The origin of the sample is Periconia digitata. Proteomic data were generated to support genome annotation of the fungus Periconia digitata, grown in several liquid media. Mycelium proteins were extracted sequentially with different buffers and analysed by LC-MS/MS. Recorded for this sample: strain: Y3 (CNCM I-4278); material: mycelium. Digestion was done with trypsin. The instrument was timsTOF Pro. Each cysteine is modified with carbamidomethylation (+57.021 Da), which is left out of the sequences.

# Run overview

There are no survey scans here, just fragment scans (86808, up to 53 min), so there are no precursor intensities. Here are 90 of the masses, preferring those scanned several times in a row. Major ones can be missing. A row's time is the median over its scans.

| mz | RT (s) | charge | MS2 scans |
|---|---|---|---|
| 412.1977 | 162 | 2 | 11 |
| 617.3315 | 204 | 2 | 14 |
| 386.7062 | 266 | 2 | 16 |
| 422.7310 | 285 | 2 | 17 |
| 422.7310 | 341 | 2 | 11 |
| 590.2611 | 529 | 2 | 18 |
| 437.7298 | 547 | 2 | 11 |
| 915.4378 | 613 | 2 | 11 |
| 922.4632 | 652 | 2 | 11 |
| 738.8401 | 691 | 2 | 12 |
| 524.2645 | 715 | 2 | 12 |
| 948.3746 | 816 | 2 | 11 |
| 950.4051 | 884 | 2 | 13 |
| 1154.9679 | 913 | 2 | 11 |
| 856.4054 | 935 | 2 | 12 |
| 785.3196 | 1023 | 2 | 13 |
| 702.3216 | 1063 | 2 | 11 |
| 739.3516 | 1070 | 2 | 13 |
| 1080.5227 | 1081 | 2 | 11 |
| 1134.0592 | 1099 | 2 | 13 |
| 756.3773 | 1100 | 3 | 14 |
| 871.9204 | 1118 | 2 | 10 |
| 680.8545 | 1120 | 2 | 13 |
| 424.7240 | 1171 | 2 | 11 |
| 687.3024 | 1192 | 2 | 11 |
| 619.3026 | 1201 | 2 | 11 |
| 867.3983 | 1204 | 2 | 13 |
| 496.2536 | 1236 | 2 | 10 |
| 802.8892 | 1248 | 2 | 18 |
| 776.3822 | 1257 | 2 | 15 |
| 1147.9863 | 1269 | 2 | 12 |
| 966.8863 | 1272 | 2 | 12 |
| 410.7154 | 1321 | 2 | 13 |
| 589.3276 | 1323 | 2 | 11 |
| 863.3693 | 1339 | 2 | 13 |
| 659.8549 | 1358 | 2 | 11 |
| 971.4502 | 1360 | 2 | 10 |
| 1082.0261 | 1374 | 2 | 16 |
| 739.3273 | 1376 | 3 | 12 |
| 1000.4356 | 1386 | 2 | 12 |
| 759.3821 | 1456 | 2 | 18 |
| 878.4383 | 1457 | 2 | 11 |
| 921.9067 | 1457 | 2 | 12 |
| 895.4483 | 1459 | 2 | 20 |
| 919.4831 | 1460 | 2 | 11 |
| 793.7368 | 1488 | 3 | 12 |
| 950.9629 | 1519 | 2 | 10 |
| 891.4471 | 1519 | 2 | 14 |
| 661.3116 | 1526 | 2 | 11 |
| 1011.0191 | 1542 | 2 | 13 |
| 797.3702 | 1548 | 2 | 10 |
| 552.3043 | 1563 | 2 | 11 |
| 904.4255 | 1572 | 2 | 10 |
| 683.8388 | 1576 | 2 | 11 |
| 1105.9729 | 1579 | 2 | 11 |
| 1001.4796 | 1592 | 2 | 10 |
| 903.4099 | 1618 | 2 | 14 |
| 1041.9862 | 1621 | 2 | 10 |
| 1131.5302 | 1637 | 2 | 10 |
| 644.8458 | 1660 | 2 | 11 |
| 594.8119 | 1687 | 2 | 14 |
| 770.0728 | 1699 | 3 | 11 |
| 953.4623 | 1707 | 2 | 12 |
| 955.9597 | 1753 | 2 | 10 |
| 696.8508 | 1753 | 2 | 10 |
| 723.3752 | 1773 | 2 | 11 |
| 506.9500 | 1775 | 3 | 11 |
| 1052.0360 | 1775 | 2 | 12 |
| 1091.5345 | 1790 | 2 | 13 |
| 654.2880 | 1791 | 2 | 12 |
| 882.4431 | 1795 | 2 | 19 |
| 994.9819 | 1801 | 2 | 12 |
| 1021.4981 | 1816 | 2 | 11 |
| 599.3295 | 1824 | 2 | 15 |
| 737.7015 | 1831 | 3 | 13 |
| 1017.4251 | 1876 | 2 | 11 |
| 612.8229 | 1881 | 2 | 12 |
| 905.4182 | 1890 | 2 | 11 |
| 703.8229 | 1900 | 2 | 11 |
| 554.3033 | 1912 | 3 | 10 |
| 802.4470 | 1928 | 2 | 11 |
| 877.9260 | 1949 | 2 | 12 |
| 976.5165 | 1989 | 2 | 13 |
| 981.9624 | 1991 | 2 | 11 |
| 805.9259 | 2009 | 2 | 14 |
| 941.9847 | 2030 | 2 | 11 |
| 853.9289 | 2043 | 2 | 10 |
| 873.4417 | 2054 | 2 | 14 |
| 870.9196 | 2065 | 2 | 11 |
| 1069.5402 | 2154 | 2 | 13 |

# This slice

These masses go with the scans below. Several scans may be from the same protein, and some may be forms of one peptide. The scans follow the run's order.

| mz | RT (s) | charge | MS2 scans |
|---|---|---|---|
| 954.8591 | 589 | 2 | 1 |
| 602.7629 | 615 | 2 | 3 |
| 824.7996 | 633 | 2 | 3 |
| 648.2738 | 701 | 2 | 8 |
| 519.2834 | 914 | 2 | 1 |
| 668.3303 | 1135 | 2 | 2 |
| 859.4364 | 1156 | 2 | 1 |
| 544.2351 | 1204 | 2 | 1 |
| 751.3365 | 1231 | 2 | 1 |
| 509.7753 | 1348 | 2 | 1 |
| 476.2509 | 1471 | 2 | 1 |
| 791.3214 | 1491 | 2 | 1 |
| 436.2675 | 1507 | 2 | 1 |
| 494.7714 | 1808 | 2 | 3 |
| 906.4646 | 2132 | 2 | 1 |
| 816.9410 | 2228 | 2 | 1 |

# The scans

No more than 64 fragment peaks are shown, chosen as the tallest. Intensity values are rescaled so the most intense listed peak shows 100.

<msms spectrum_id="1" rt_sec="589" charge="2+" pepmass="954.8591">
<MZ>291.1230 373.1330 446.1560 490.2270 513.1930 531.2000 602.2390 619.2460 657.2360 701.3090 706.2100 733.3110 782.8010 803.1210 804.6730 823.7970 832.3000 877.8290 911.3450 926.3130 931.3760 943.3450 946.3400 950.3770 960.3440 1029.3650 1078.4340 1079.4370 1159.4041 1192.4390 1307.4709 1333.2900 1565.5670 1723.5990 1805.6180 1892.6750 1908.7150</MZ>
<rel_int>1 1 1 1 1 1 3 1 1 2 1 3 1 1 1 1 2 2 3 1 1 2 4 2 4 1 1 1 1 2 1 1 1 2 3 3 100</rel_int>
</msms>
Marked peaks: 490.2270 -> y4, 733.3110 -> y6 +NE, 1078.4340 -> y9 +ESE, 782.8010 -> y14 2+, 911.3450 -> y17 2+ +AAD, 531.2000 -> b6, 602.2390 -> b7 +A, 960.3440 -> b10 +DNE, 931.3760 -> y8-H2O, 513.1930 -> b6-H2O, 943.3450 -> b10-NH3, 1029.3650 -> b11-H2O, 1159.4041 -> b12-NH3, 946.3400 -> precursor-NH3 2+, 1908.7150 -> precursor, 1079.4370 -> y9 iso1
Peptide candidates: {"SAADADADNESENEEADR": 0.90}
From: choline-phosphate cytidylyltransferase (PDIGIT_LOCUS11350, A0A9W4XNP4)

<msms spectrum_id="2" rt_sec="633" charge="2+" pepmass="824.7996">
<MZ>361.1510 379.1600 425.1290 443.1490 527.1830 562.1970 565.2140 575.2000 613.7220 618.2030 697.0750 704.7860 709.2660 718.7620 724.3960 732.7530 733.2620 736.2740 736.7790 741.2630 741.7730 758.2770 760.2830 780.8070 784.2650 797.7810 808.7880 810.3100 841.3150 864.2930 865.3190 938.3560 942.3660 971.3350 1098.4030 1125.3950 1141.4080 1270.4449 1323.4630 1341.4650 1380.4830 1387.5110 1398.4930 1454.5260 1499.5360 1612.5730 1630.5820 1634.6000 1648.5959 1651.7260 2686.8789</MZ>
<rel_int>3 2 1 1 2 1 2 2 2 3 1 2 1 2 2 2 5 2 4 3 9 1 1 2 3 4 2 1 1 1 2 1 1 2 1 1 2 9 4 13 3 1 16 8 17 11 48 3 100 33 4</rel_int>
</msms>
Marked peaks: 379.1600 -> y4, 565.2140 -> y6 +GE, 865.3190 -> y9 +GEN, 760.2830 -> y15 2+, 784.2650 -> b7, 1141.4080 -> b11, 1270.4449 -> b12 +E, 1341.4650 -> b13 +A, 1398.4930 -> b14 +G, 1499.5360 -> b15 +T, 361.1510 -> y4-H2O, 1387.5110 -> y14-NH3, 562.1970 -> b11-H2O 2+, 1323.4630 -> b13-H2O, 1380.4830 -> b14-H2O, 741.2630 -> b15-H2O 2+, 1648.5959 -> precursor
Peptide candidates: {"EDTDGEHGENGEAGTM": 0.90}
From: choline-phosphate cytidylyltransferase (PDIGIT_LOCUS11350, A0A9W4XNP4)

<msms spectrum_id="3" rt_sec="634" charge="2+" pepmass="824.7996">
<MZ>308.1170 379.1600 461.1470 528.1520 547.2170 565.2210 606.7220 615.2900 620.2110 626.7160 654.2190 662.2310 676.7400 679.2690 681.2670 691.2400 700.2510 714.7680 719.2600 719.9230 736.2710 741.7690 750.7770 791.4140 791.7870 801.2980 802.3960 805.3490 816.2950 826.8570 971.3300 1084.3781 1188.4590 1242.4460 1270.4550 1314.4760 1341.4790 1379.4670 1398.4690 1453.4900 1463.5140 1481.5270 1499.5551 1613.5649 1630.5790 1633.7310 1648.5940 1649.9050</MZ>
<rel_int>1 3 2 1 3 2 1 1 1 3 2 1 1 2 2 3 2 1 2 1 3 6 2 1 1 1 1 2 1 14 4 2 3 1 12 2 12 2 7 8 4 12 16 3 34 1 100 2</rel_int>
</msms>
Same precursor as scan 2 and at about the same time. The peaks in common include scan 2's b12, b13, b15, y4 and y6.
Marked peaks: 379.1600 -> y4, 565.2210 -> y6 +GE, 679.2690 -> y7 +N, 1188.4590 -> y12, 461.1470 -> b4, 1084.3781 -> b10, 1270.4550 -> b12 +GE, 1341.4790 -> b13 +A, 1499.5551 -> b15 +GT, 547.2170 -> y6-H2O, 626.7160 -> b12-H2O 2+, 662.2310 -> b13-H2O 2+, 691.2400 -> b14-NH3 2+, 1481.5270 -> b15-H2O, 741.7690 -> b15-NH3 2+, 1242.4460 -> a12, 816.2950 -> precursor-NH3 2+, 1648.5940 -> precursor
Peptide candidates: {"EDTDGEHGENGEAGTM": 0.85}
From: choline-phosphate cytidylyltransferase (PDIGIT_LOCUS11350, A0A9W4XNP4)

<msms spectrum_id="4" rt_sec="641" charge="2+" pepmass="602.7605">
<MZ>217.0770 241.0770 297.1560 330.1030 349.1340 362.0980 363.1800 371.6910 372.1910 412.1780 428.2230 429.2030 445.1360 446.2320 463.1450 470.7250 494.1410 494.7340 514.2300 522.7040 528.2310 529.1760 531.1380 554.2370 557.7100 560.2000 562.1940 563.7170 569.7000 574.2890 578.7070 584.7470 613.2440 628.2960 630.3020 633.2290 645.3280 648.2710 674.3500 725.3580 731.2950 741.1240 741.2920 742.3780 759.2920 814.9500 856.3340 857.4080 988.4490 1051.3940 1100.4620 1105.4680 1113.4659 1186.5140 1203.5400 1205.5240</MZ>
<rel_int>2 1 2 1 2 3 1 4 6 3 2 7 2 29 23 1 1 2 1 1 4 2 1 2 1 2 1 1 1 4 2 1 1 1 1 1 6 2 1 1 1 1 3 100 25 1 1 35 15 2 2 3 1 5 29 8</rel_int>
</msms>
Marked peaks: 446.2320 -> y4, 574.2890 -> y5 +Q, 645.3280 -> y6 +A, 742.3780 -> y7 +P, 371.6910 -> y7 2+, 857.4080 -> y8 +D, 429.2030 -> y8 2+, 988.4490 -> y9 +M, 494.7340 -> y9 2+, 217.0770 -> b2 +TD, 463.1450 -> b4 +MD, 560.2000 -> b5 +P, 759.2920 -> b7 +AQ, 856.3340 -> b8 +P, 428.2230 -> y4-H2O, 628.2960 -> y6-NH3, 725.3580 -> y7-NH3, 363.1800 -> y7-NH3 2+, 330.1030 -> b3-H2O, 445.1360 -> b4-H2O, 741.2920 -> b7-H2O, 731.2950 -> a7, 297.1560 -> internal PAQ, 362.0980 -> internal DMD, 412.1780 -> internal DPAQ
Peptide candidates: {"TDMDPAQPSSR": 0.99}
From: choline-phosphate cytidylyltransferase (PDIGIT_LOCUS11350, A0A9W4XNP4)

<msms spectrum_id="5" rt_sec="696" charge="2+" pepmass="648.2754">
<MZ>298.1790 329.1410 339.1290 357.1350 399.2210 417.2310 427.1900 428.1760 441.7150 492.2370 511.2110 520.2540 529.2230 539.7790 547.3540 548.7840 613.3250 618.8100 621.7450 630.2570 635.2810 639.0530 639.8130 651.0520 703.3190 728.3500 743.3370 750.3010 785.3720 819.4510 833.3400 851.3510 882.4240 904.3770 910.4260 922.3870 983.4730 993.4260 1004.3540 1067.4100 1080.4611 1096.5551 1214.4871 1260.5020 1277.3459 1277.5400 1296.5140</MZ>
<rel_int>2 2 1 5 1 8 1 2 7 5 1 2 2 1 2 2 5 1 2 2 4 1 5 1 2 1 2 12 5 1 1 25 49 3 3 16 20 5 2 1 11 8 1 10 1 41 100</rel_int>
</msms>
Marked peaks: 520.2540 -> y4, 635.2810 -> y5 +D, 750.3010 -> y6 +D, 851.3510 -> y7 +T, 922.3870 -> y8 +A, 993.4260 -> y9 +A, 1080.4611 -> y10 +S, 833.3400 -> y7-H2O, 904.3770 -> y8-H2O, 357.1350 -> b4-NH3, 427.1900 -> b5-H2O, 428.1760 -> b5-NH3, 529.2230 -> b6-NH3, 1004.3540 -> b10-H2O
Peptide candidates: {"QSSAATDDMDVR": 0.99}
From: choline-phosphate cytidylyltransferase (PDIGIT_LOCUS11350, A0A9W4XNP4)

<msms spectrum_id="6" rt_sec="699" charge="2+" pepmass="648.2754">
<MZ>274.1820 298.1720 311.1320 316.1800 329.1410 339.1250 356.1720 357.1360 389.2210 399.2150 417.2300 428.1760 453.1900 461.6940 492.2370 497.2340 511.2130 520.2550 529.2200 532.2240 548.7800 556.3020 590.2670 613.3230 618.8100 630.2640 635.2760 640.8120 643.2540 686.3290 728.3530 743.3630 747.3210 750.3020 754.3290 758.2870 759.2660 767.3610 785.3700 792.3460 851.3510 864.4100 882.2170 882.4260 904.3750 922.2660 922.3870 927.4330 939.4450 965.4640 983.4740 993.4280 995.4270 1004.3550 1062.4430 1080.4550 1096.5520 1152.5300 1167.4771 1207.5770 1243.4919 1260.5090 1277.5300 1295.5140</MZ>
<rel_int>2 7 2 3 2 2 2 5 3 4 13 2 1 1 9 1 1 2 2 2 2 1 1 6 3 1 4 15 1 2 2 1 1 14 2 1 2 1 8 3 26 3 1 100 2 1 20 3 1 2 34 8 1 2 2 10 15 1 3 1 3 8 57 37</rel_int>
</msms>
Same precursor as scan 5 and at about the same time. Shared peaks include scan 5's y4, y5, y6, y7, y8, y9 and y10.
Marked peaks: 274.1820 -> y2 +VR, 389.2210 -> y3 +D, 520.2550 -> y4 +M, 635.2760 -> y5 +D, 750.3020 -> y6 +D, 851.3510 -> y7 +T, 922.3870 -> y8 +A, 461.6940 -> y8 2+, 993.4280 -> y9 +A, 1080.4550 -> y10 +S, 1167.4771 -> y11 +S, 904.3750 -> y8-H2O, 453.1900 -> y8-NH3 2+, 1062.4430 -> y10-H2O, 532.2240 -> y10-NH3 2+, 357.1360 -> b4-NH3, 428.1760 -> b5-NH3, 529.2200 -> b6-NH3, 643.2540 -> b7-H2O, 758.2870 -> b8-H2O, 759.2660 -> b8-NH3, 1004.3550 -> b10-H2O
Peptide candidates: {"QSSAATDDMDVR": 0.99}
From: choline-phosphate cytidylyltransferase (PDIGIT_LOCUS11350, A0A9W4XNP4)

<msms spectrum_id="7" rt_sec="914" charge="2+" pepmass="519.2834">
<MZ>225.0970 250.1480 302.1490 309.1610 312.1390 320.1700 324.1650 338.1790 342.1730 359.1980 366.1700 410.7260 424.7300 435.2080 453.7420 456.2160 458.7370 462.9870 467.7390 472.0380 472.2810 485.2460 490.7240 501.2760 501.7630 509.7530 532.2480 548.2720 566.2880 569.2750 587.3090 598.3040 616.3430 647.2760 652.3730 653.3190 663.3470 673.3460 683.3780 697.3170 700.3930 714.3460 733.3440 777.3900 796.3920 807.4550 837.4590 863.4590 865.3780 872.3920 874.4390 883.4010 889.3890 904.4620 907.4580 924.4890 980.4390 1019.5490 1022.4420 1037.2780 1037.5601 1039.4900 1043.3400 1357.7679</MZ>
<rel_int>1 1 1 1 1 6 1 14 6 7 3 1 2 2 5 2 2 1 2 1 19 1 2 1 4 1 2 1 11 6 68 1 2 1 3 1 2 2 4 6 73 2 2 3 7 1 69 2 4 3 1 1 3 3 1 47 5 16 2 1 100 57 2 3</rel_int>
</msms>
Marked peaks: 359.1980 -> y3 +PSR, 472.2810 -> y4 +I, 587.3090 -> y5 +D, 700.3930 -> y6 +L, 837.4590 -> y7 +H, 924.4890 -> y8 +S, 338.1790 -> b3 +LSH, 566.2880 -> b5 +LD, 863.4590 -> b8 +IPS, 342.1730 -> y3-NH3, 683.3780 -> y6-NH3, 410.7260 -> y7-NH3 2+, 907.4580 -> y8-NH3, 453.7420 -> y8-H2O 2+, 320.1700 -> b3-H2O, 548.2720 -> b5-H2O, 1037.5601 -> precursor, 225.0970 -> internal SH
Peptide candidates: {"LSHLDIPSR": 0.99}
From: choline-phosphate cytidylyltransferase (PDIGIT_LOCUS11350, A0A9W4XNP4)

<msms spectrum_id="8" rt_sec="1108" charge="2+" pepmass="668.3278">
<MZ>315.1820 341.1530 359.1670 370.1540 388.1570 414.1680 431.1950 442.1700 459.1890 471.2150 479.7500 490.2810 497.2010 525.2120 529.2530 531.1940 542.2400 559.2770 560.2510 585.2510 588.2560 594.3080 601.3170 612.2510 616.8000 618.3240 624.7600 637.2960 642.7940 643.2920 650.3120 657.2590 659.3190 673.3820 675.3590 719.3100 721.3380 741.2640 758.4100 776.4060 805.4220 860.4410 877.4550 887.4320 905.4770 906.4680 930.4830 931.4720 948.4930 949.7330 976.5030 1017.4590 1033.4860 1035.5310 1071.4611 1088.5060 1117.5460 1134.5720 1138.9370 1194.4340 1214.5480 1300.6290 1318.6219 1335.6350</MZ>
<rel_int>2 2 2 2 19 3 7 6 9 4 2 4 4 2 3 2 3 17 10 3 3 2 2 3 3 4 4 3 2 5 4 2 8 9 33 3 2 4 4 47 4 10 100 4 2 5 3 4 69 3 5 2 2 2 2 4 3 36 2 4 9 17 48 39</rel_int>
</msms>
Marked peaks: 490.2810 -> y4, 675.3590 -> y6 +GQ, 776.4060 -> y7 +T, 877.4550 -> y8 +T, 948.4930 -> y9 +A, 1134.5720 -> y10 +W, 388.1570 -> b3 +SNW, 459.1890 -> b4 +A, 560.2510 -> b5 +T, 1088.5060 -> b10, 601.3170 -> y5-NH3, 758.4100 -> y7-H2O, 860.4410 -> y8-NH3, 930.4830 -> y9-H2O, 931.4720 -> y9-NH3, 1117.5460 -> y10-NH3, 559.2770 -> y10-NH3 2+, 370.1540 -> b3-H2O, 442.1700 -> b4-NH3, 542.2400 -> b5-H2O, 1071.4611 -> b10-NH3, 659.3190 -> precursor-H2O 2+, 1335.6350 -> precursor, 359.1670 -> internal WAT
Peptide candidates: {"SNWATTGQELTK": 0.99}
From: choline-phosphate cytidylyltransferase (PDIGIT_LOCUS11350, A0A9W4XNP4)

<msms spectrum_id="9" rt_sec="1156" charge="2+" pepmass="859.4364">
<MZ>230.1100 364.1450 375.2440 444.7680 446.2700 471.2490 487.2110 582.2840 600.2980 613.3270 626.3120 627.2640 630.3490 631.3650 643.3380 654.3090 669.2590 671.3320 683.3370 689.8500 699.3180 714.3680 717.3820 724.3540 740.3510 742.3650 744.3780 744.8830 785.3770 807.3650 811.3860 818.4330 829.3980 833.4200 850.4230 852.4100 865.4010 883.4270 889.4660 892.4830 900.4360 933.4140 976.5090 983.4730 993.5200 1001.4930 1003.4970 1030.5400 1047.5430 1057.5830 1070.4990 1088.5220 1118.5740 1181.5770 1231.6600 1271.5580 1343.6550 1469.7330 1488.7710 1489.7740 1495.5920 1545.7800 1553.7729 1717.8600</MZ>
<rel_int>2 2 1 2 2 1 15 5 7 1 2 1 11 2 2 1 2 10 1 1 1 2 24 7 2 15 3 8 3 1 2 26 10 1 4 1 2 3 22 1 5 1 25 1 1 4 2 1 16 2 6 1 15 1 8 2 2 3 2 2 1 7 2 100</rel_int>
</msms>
Marked peaks: 446.2700 -> y4, 630.3490 -> y6 +PS, 717.3820 -> y7 +S, 818.4330 -> y8 +T, 889.4660 -> y9 +A, 976.5090 -> y10 +S, 1047.5430 -> y11 +A, 1118.5740 -> y12 +A, 1231.6600 -> y13 +L, 1488.7710 -> y15 +QE, 744.8830 -> y15 2+, 230.1100 -> b2 +TQ, 487.2110 -> b4 +QE, 600.2980 -> b5 +L, 671.3320 -> b6 +A, 742.3650 -> b7 +A, 829.3980 -> b8 +S, 900.4360 -> b9 +A, 1001.4930 -> b10 +T, 1088.5220 -> b11 +S, 1343.6550 -> b14 +PSA, 613.3270 -> y6-NH3, 582.2840 -> b5-H2O, 654.3090 -> b6-NH3, 724.3540 -> b7-H2O, 811.3860 -> b8-H2O, 883.4270 -> b9-NH3, 983.4730 -> b10-H2O, 1070.4990 -> b11-H2O, 643.3380 -> a6, 850.4230 -> precursor-H2O 2+, 1717.8600 -> precursor, 1489.7740 -> y15 iso1
Peptide candidates: {"TQQELAASATSPSALSR": 0.99}
From: choline-phosphate cytidylyltransferase (PDIGIT_LOCUS11350, A0A9W4XNP4)

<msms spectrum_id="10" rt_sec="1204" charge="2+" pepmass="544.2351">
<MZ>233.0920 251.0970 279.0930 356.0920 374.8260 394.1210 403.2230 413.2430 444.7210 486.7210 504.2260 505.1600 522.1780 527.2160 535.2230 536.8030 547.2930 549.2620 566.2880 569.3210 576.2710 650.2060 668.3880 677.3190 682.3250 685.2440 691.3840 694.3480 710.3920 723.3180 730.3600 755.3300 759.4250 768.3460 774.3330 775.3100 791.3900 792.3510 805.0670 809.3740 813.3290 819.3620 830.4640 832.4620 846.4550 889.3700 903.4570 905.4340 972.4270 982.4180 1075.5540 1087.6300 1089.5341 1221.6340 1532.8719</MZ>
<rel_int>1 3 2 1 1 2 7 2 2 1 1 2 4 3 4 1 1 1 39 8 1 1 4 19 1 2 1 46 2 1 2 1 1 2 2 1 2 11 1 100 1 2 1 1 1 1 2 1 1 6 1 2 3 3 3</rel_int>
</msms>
Marked peaks: 403.2230 -> y3 +IDR, 566.2880 -> y4 +Y, 694.3480 -> y5 +Q, 809.3740 -> y6 +D, 972.4270 -> y7 +Y, 486.7210 -> y7 2+, 279.0930 -> b2 +DY, 394.1210 -> b3 +D, 522.1780 -> b4 +Q, 685.2440 -> b5 +Y, 549.2620 -> y4-NH3, 677.3190 -> y5-NH3, 792.3510 -> y6-NH3, 505.1600 -> b4-NH3, 251.0970 -> a2, 535.2230 -> precursor-H2O 2+
Peptide candidates: {"DYDQYIDR": 0.99}
From: choline-phosphate cytidylyltransferase (PDIGIT_LOCUS11350, A0A9W4XNP4)

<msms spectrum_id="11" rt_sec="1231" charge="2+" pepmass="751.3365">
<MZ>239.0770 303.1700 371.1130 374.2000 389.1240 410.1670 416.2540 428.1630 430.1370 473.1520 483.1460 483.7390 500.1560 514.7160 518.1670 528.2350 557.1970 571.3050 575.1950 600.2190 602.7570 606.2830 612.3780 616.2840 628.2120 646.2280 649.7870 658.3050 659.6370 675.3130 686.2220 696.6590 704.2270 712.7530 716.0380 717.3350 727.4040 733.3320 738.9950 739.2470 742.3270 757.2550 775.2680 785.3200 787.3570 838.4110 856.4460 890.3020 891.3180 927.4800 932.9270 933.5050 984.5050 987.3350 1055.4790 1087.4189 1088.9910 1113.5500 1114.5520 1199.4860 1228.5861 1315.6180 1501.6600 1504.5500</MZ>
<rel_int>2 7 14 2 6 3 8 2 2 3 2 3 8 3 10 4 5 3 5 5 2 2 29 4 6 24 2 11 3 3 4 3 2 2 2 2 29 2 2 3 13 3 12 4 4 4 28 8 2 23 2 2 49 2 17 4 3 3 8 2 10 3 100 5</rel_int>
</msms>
Marked peaks: 303.1700 -> y2 +QR, 416.2540 -> y3 +L, 612.3780 -> y5 +PV, 727.4040 -> y6 +D, 856.4460 -> y7 +E, 927.4800 -> y8 +A, 984.5050 -> y9 +G, 1113.5500 -> y10 +E, 1228.5861 -> y11 +D, 1315.6180 -> y12 +S, 658.3050 -> y12 2+, 389.1240 -> b4, 518.1670 -> b5 +E, 575.1950 -> b6 +G, 646.2280 -> b7 +A, 775.2680 -> b8 +E, 890.3020 -> b9 +D, 987.3350 -> b10 +P, 1199.4860 -> b12 +VL, 606.2830 -> y11-NH3 2+, 649.7870 -> y12-NH3 2+, 371.1130 -> b4-H2O, 500.1560 -> b5-H2O, 628.2120 -> b7-H2O, 757.2550 -> b8-H2O, 742.3270 -> precursor-H2O 2+, 1501.6600 -> precursor
Peptide candidates: {"DASDEGAEDPVLQR": 0.99}
From: choline-phosphate cytidylyltransferase (PDIGIT_LOCUS11350, A0A9W4XNP4)

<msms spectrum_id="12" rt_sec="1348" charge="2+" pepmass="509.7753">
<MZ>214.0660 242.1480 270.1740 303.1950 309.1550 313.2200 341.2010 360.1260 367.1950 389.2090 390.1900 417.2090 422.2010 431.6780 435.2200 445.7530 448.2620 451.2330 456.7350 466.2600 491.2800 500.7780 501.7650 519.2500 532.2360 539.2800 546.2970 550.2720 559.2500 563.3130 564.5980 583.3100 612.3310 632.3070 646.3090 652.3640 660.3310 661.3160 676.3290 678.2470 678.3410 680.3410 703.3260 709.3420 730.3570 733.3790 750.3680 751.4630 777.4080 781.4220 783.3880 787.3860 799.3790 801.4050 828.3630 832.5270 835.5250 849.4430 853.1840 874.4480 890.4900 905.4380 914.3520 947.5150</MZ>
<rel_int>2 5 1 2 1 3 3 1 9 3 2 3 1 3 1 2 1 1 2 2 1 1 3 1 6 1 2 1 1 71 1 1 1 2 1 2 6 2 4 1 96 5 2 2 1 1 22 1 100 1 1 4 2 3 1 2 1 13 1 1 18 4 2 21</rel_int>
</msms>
Marked peaks: 367.1950 -> y3 +GYK, 466.2600 -> y4 +V, 563.3130 -> y5 +P, 678.3410 -> y6 +D, 777.4080 -> y7 +V, 389.2090 -> y7 2+, 890.4900 -> y8 +L, 445.7530 -> y8 2+, 947.5150 -> y9 +G, 242.1480 -> b3 +AGL, 652.3640 -> b7, 660.3310 -> y6-H2O, 661.3160 -> y6-NH3, 500.7780 -> precursor-H2O 2+, 417.2090 -> internal PVGY
Peptide candidates: {"AGLVDPVGYK": 0.99}
From: choline-phosphate cytidylyltransferase (PDIGIT_LOCUS11350, A0A9W4XNP4)

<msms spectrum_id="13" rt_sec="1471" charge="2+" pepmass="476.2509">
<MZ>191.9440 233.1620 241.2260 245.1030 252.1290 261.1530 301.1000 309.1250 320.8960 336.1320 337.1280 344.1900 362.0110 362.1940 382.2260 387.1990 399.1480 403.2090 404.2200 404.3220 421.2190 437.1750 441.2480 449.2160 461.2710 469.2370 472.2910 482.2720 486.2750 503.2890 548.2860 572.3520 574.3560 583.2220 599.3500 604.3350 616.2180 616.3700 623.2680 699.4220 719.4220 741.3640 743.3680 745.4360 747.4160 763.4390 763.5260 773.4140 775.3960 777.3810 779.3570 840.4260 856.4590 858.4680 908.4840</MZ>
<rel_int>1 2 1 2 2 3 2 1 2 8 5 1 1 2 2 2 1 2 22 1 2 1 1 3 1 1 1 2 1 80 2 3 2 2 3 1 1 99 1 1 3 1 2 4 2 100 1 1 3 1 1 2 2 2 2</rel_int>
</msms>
Marked peaks: 404.2200 -> y3 +TQR, 503.2890 -> y4 +V, 616.3700 -> y5 +L, 763.4390 -> y6 +F, 382.2260 -> y6 2+, 336.1320 -> b3 +GMF, 449.2160 -> b4 +L, 548.2860 -> b5 +V, 777.3810 -> b7 +TQ, 387.1990 -> y3-NH3, 599.3500 -> y5-NH3, 745.4360 -> y6-H2O, 421.2190 -> a4, 461.2710 -> internal FLVT
Peptide candidates: {"GMFLVTQR": 0.99}
From: choline-phosphate cytidylyltransferase (PDIGIT_LOCUS11350, A0A9W4XNP4)

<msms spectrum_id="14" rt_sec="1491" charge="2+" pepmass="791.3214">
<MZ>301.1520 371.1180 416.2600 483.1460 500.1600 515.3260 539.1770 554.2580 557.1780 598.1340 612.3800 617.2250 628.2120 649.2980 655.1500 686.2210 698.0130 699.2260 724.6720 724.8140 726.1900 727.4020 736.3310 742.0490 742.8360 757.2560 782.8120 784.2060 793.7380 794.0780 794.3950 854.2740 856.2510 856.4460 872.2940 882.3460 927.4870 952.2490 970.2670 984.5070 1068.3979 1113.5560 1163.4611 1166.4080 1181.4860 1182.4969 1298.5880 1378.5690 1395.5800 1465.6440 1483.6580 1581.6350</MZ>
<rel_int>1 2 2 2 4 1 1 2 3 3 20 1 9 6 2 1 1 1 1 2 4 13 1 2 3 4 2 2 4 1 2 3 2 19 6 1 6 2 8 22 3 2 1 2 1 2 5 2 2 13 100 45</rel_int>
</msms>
Relative to scan 11, this peptide measures about 79.97 Da heavier. Recurring here: that scan's y3, y5, y6, y7, y8, y9 and y10. Moved by the same mass: that scan's b5 to 598.1340, b6 to 655.1500, b7 to 726.1900, b9 to 970.2670, y12 to 1395.5800.
Marked peaks: 416.2600 -> y3 +LQR, 515.3260 -> y4 +V, 612.3800 -> y5 +P, 727.4020 -> y6 +D, 856.4460 -> y7 +E, 927.4870 -> y8 +A, 984.5070 -> y9 +G, 1113.5560 -> y10 +E, 1395.5800 -> y12 +S(+79.97)D, 598.1340 -> b5, 655.1500 -> b6 +G, 726.1900 -> b7 +A, 970.2670 -> b9 +ED, 1166.4080 -> b11 +PV, 1378.5690 -> y12-NH3, 649.2980 -> y12-H3PO4 2+, 724.8140 -> y13-H2O 2+, 371.1180 -> b4-H3PO4, 500.1600 -> b5-H3PO4, 557.1780 -> b6-H3PO4, 628.2120 -> b7-H3PO4, 757.2560 -> b8-H3PO4, 872.2940 -> b9-H3PO4, 952.2490 -> b9-H2O, 1068.3979 -> b11-H3PO4, 1181.4860 -> b12-H3PO4, 782.8120 -> precursor-NH3 2+, 1581.6350 -> precursor
Peptide candidates: {"DAS(+79.97)DEGAEDPVLQR": 0.95}
From: choline-phosphate cytidylyltransferase (PDIGIT_LOCUS11350, A0A9W4XNP4)

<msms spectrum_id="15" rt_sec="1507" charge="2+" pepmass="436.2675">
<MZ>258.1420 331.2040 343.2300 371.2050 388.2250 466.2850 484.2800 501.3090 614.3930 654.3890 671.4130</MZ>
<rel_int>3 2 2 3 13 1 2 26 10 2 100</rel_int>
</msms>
Marked peaks: 331.2040 -> y3 +GVR, 388.2250 -> y4 +G, 501.3090 -> y5 +I, 614.3930 -> y6 +L, 671.4130 -> y7 +G, 258.1420 -> b3 +SLG, 484.2800 -> y5-NH3, 654.3890 -> y7-NH3
Peptide candidates: {"SLGLIGGVR": 0.99}
From: choline-phosphate cytidylyltransferase (PDIGIT_LOCUS11350, A0A9W4XNP4)

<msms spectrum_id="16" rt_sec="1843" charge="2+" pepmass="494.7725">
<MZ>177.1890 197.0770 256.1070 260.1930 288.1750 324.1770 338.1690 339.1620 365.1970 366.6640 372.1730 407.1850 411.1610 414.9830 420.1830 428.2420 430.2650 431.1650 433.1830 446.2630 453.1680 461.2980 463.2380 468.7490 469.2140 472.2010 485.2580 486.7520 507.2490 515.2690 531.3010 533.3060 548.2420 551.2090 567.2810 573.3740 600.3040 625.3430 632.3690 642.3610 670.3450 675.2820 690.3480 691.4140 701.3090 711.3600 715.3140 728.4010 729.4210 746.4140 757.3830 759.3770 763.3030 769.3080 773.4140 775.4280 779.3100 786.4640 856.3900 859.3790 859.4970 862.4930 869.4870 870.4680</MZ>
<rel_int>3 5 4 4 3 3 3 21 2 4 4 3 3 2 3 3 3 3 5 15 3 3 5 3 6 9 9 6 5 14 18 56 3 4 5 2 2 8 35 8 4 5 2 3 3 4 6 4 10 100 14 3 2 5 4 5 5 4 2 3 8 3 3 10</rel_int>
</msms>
Marked peaks: 260.1930 -> y2 +LK, 533.3060 -> y4 +SW, 632.3690 -> y5 +V, 746.4140 -> y6 +N, 859.4970 -> y7 +L, 728.4010 -> y6-H2O, 365.1970 -> y6-NH3 2+, 339.1620 -> b3-H2O
Peptide candidates: {"ELNVSWLK": 0.90}
From: choline-phosphate cytidylyltransferase (PDIGIT_LOCUS11350, A0A9W4XNP4)

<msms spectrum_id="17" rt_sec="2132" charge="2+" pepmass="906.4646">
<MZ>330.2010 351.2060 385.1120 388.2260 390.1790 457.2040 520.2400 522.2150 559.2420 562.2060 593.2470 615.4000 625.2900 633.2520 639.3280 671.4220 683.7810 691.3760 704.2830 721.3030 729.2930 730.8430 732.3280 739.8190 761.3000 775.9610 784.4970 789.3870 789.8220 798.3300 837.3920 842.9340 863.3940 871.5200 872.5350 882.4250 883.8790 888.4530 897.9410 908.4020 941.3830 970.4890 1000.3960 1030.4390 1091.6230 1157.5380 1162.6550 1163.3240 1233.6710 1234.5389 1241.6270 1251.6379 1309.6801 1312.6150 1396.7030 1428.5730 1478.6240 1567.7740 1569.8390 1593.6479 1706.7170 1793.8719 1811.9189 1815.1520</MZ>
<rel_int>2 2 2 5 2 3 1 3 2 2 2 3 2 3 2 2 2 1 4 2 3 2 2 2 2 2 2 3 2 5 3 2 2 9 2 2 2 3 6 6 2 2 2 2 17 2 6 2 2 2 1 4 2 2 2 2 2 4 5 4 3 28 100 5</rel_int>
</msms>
Marked peaks: 388.2260 -> y4, 671.4220 -> y7 +GLI, 784.4970 -> y8 +L, 871.5200 -> y9 +S, 1091.6230 -> y11 +GY, 1162.6550 -> y12 +A, 1233.6710 -> y13 +A, 721.3030 -> b7, 941.3830 -> b9 +GY, 562.2060 -> b5-NH3, 633.2520 -> b6-NH3, 704.2830 -> b7-NH3, 761.3000 -> b8-NH3, 897.9410 -> precursor-NH3 2+, 1811.9189 -> precursor
Peptide candidates: {"QSSEFAAGYSLGLIGGVR": 0.90}
From: choline-phosphate cytidylyltransferase (PDIGIT_LOCUS11350, A0A9W4XNP4)

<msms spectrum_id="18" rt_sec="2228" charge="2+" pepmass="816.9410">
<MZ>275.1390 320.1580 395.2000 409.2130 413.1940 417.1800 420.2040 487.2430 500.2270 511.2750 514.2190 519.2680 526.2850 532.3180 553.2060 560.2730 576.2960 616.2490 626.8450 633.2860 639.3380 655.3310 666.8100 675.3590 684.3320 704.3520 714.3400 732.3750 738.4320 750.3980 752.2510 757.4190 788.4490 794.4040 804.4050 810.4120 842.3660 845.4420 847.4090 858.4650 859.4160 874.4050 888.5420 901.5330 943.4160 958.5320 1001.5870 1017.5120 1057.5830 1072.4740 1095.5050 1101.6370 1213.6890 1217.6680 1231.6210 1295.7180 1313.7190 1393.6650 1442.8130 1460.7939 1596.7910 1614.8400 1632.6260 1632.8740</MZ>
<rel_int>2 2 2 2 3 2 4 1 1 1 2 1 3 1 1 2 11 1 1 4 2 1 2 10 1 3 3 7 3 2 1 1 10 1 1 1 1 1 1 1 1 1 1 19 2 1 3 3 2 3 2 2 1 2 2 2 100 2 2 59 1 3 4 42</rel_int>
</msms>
Marked peaks: 420.2040 -> y4, 519.2680 -> y5 +V, 576.2960 -> y6 +G, 675.3590 -> y7 +V, 788.4490 -> y8 +I, 901.5330 -> y9 +L, 1101.6370 -> y11 +TV, 1313.7190 -> y13 +PD, 1460.7939 -> y14 +F, 320.1580 -> b3 +TAF, 633.2860 -> b6 +PDT, 845.4420 -> b8 +VL, 958.5320 -> b9 +I, 1057.5830 -> b10 +V, 1213.6890 -> b12 +GV, 1295.7180 -> y13-H2O, 1442.8130 -> y14-H2O, 757.4190 -> y15-H2O 2+, 714.3400 -> b7-H2O, 1632.8740 -> precursor, 526.2850 -> internal PDTVL
Peptide candidates: {"TAFPDTVLIVGVTGDK": 0.99}
From: choline-phosphate cytidylyltransferase (PDIGIT_LOCUS11350, A0A9W4XNP4)

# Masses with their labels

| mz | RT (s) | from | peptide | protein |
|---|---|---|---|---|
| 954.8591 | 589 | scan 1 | SAADADADNESENEEADR | choline-phosphate cytidylyltransferase (A0A9W4XNP4) |
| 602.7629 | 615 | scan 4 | TDMDPAQPSSR | choline-phosphate cytidylyltransferase (A0A9W4XNP4) |
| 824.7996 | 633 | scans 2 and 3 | EDTDGEHGENGEAGTM | choline-phosphate cytidylyltransferase (A0A9W4XNP4) |
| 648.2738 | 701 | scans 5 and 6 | QSSAATDDMDVR | choline-phosphate cytidylyltransferase (A0A9W4XNP4) |
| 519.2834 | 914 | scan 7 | LSHLDIPSR | choline-phosphate cytidylyltransferase (A0A9W4XNP4) |
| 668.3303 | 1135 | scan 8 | SNWATTGQELTK | choline-phosphate cytidylyltransferase (A0A9W4XNP4) |
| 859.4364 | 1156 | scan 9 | TQQELAASATSPSALSR | choline-phosphate cytidylyltransferase (A0A9W4XNP4) |
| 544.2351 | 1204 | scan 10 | DYDQYIDR | choline-phosphate cytidylyltransferase (A0A9W4XNP4) |
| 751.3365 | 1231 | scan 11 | DASDEGAEDPVLQR | choline-phosphate cytidylyltransferase (A0A9W4XNP4) |
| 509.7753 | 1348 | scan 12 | AGLVDPVGYK | choline-phosphate cytidylyltransferase (A0A9W4XNP4) |
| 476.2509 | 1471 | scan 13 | GMFLVTQR | choline-phosphate cytidylyltransferase (A0A9W4XNP4) |
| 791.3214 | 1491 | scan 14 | DAS(+79.97)DEGAEDPVLQR | choline-phosphate cytidylyltransferase (A0A9W4XNP4) |
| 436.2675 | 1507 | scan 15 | SLGLIGGVR | choline-phosphate cytidylyltransferase (A0A9W4XNP4) |
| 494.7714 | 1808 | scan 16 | ELNVSWLK | choline-phosphate cytidylyltransferase (A0A9W4XNP4) |
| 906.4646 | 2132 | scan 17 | QSSEFAAGYSLGLIGGVR | choline-phosphate cytidylyltransferase (A0A9W4XNP4) |
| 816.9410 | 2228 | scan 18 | TAFPDTVLIVGVTGDK | choline-phosphate cytidylyltransferase (A0A9W4XNP4) |

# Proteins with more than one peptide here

- Scans 1, 2, 3, 4, 5, 6, 7, 8, 9, 10, 11, 12, 13, 14, 15, 16, 17 and 18: 15 peptides of choline-phosphate cytidylyltransferase (PDIGIT_LOCUS11350, A0A9W4XNP4). These scans cover residues 188-212, 235-252, 260-275, 283-292, 326-341, 414-421, 437-444, 454-461, 480-491, 514-539, 544-561 and 600-611 of its 612 residues.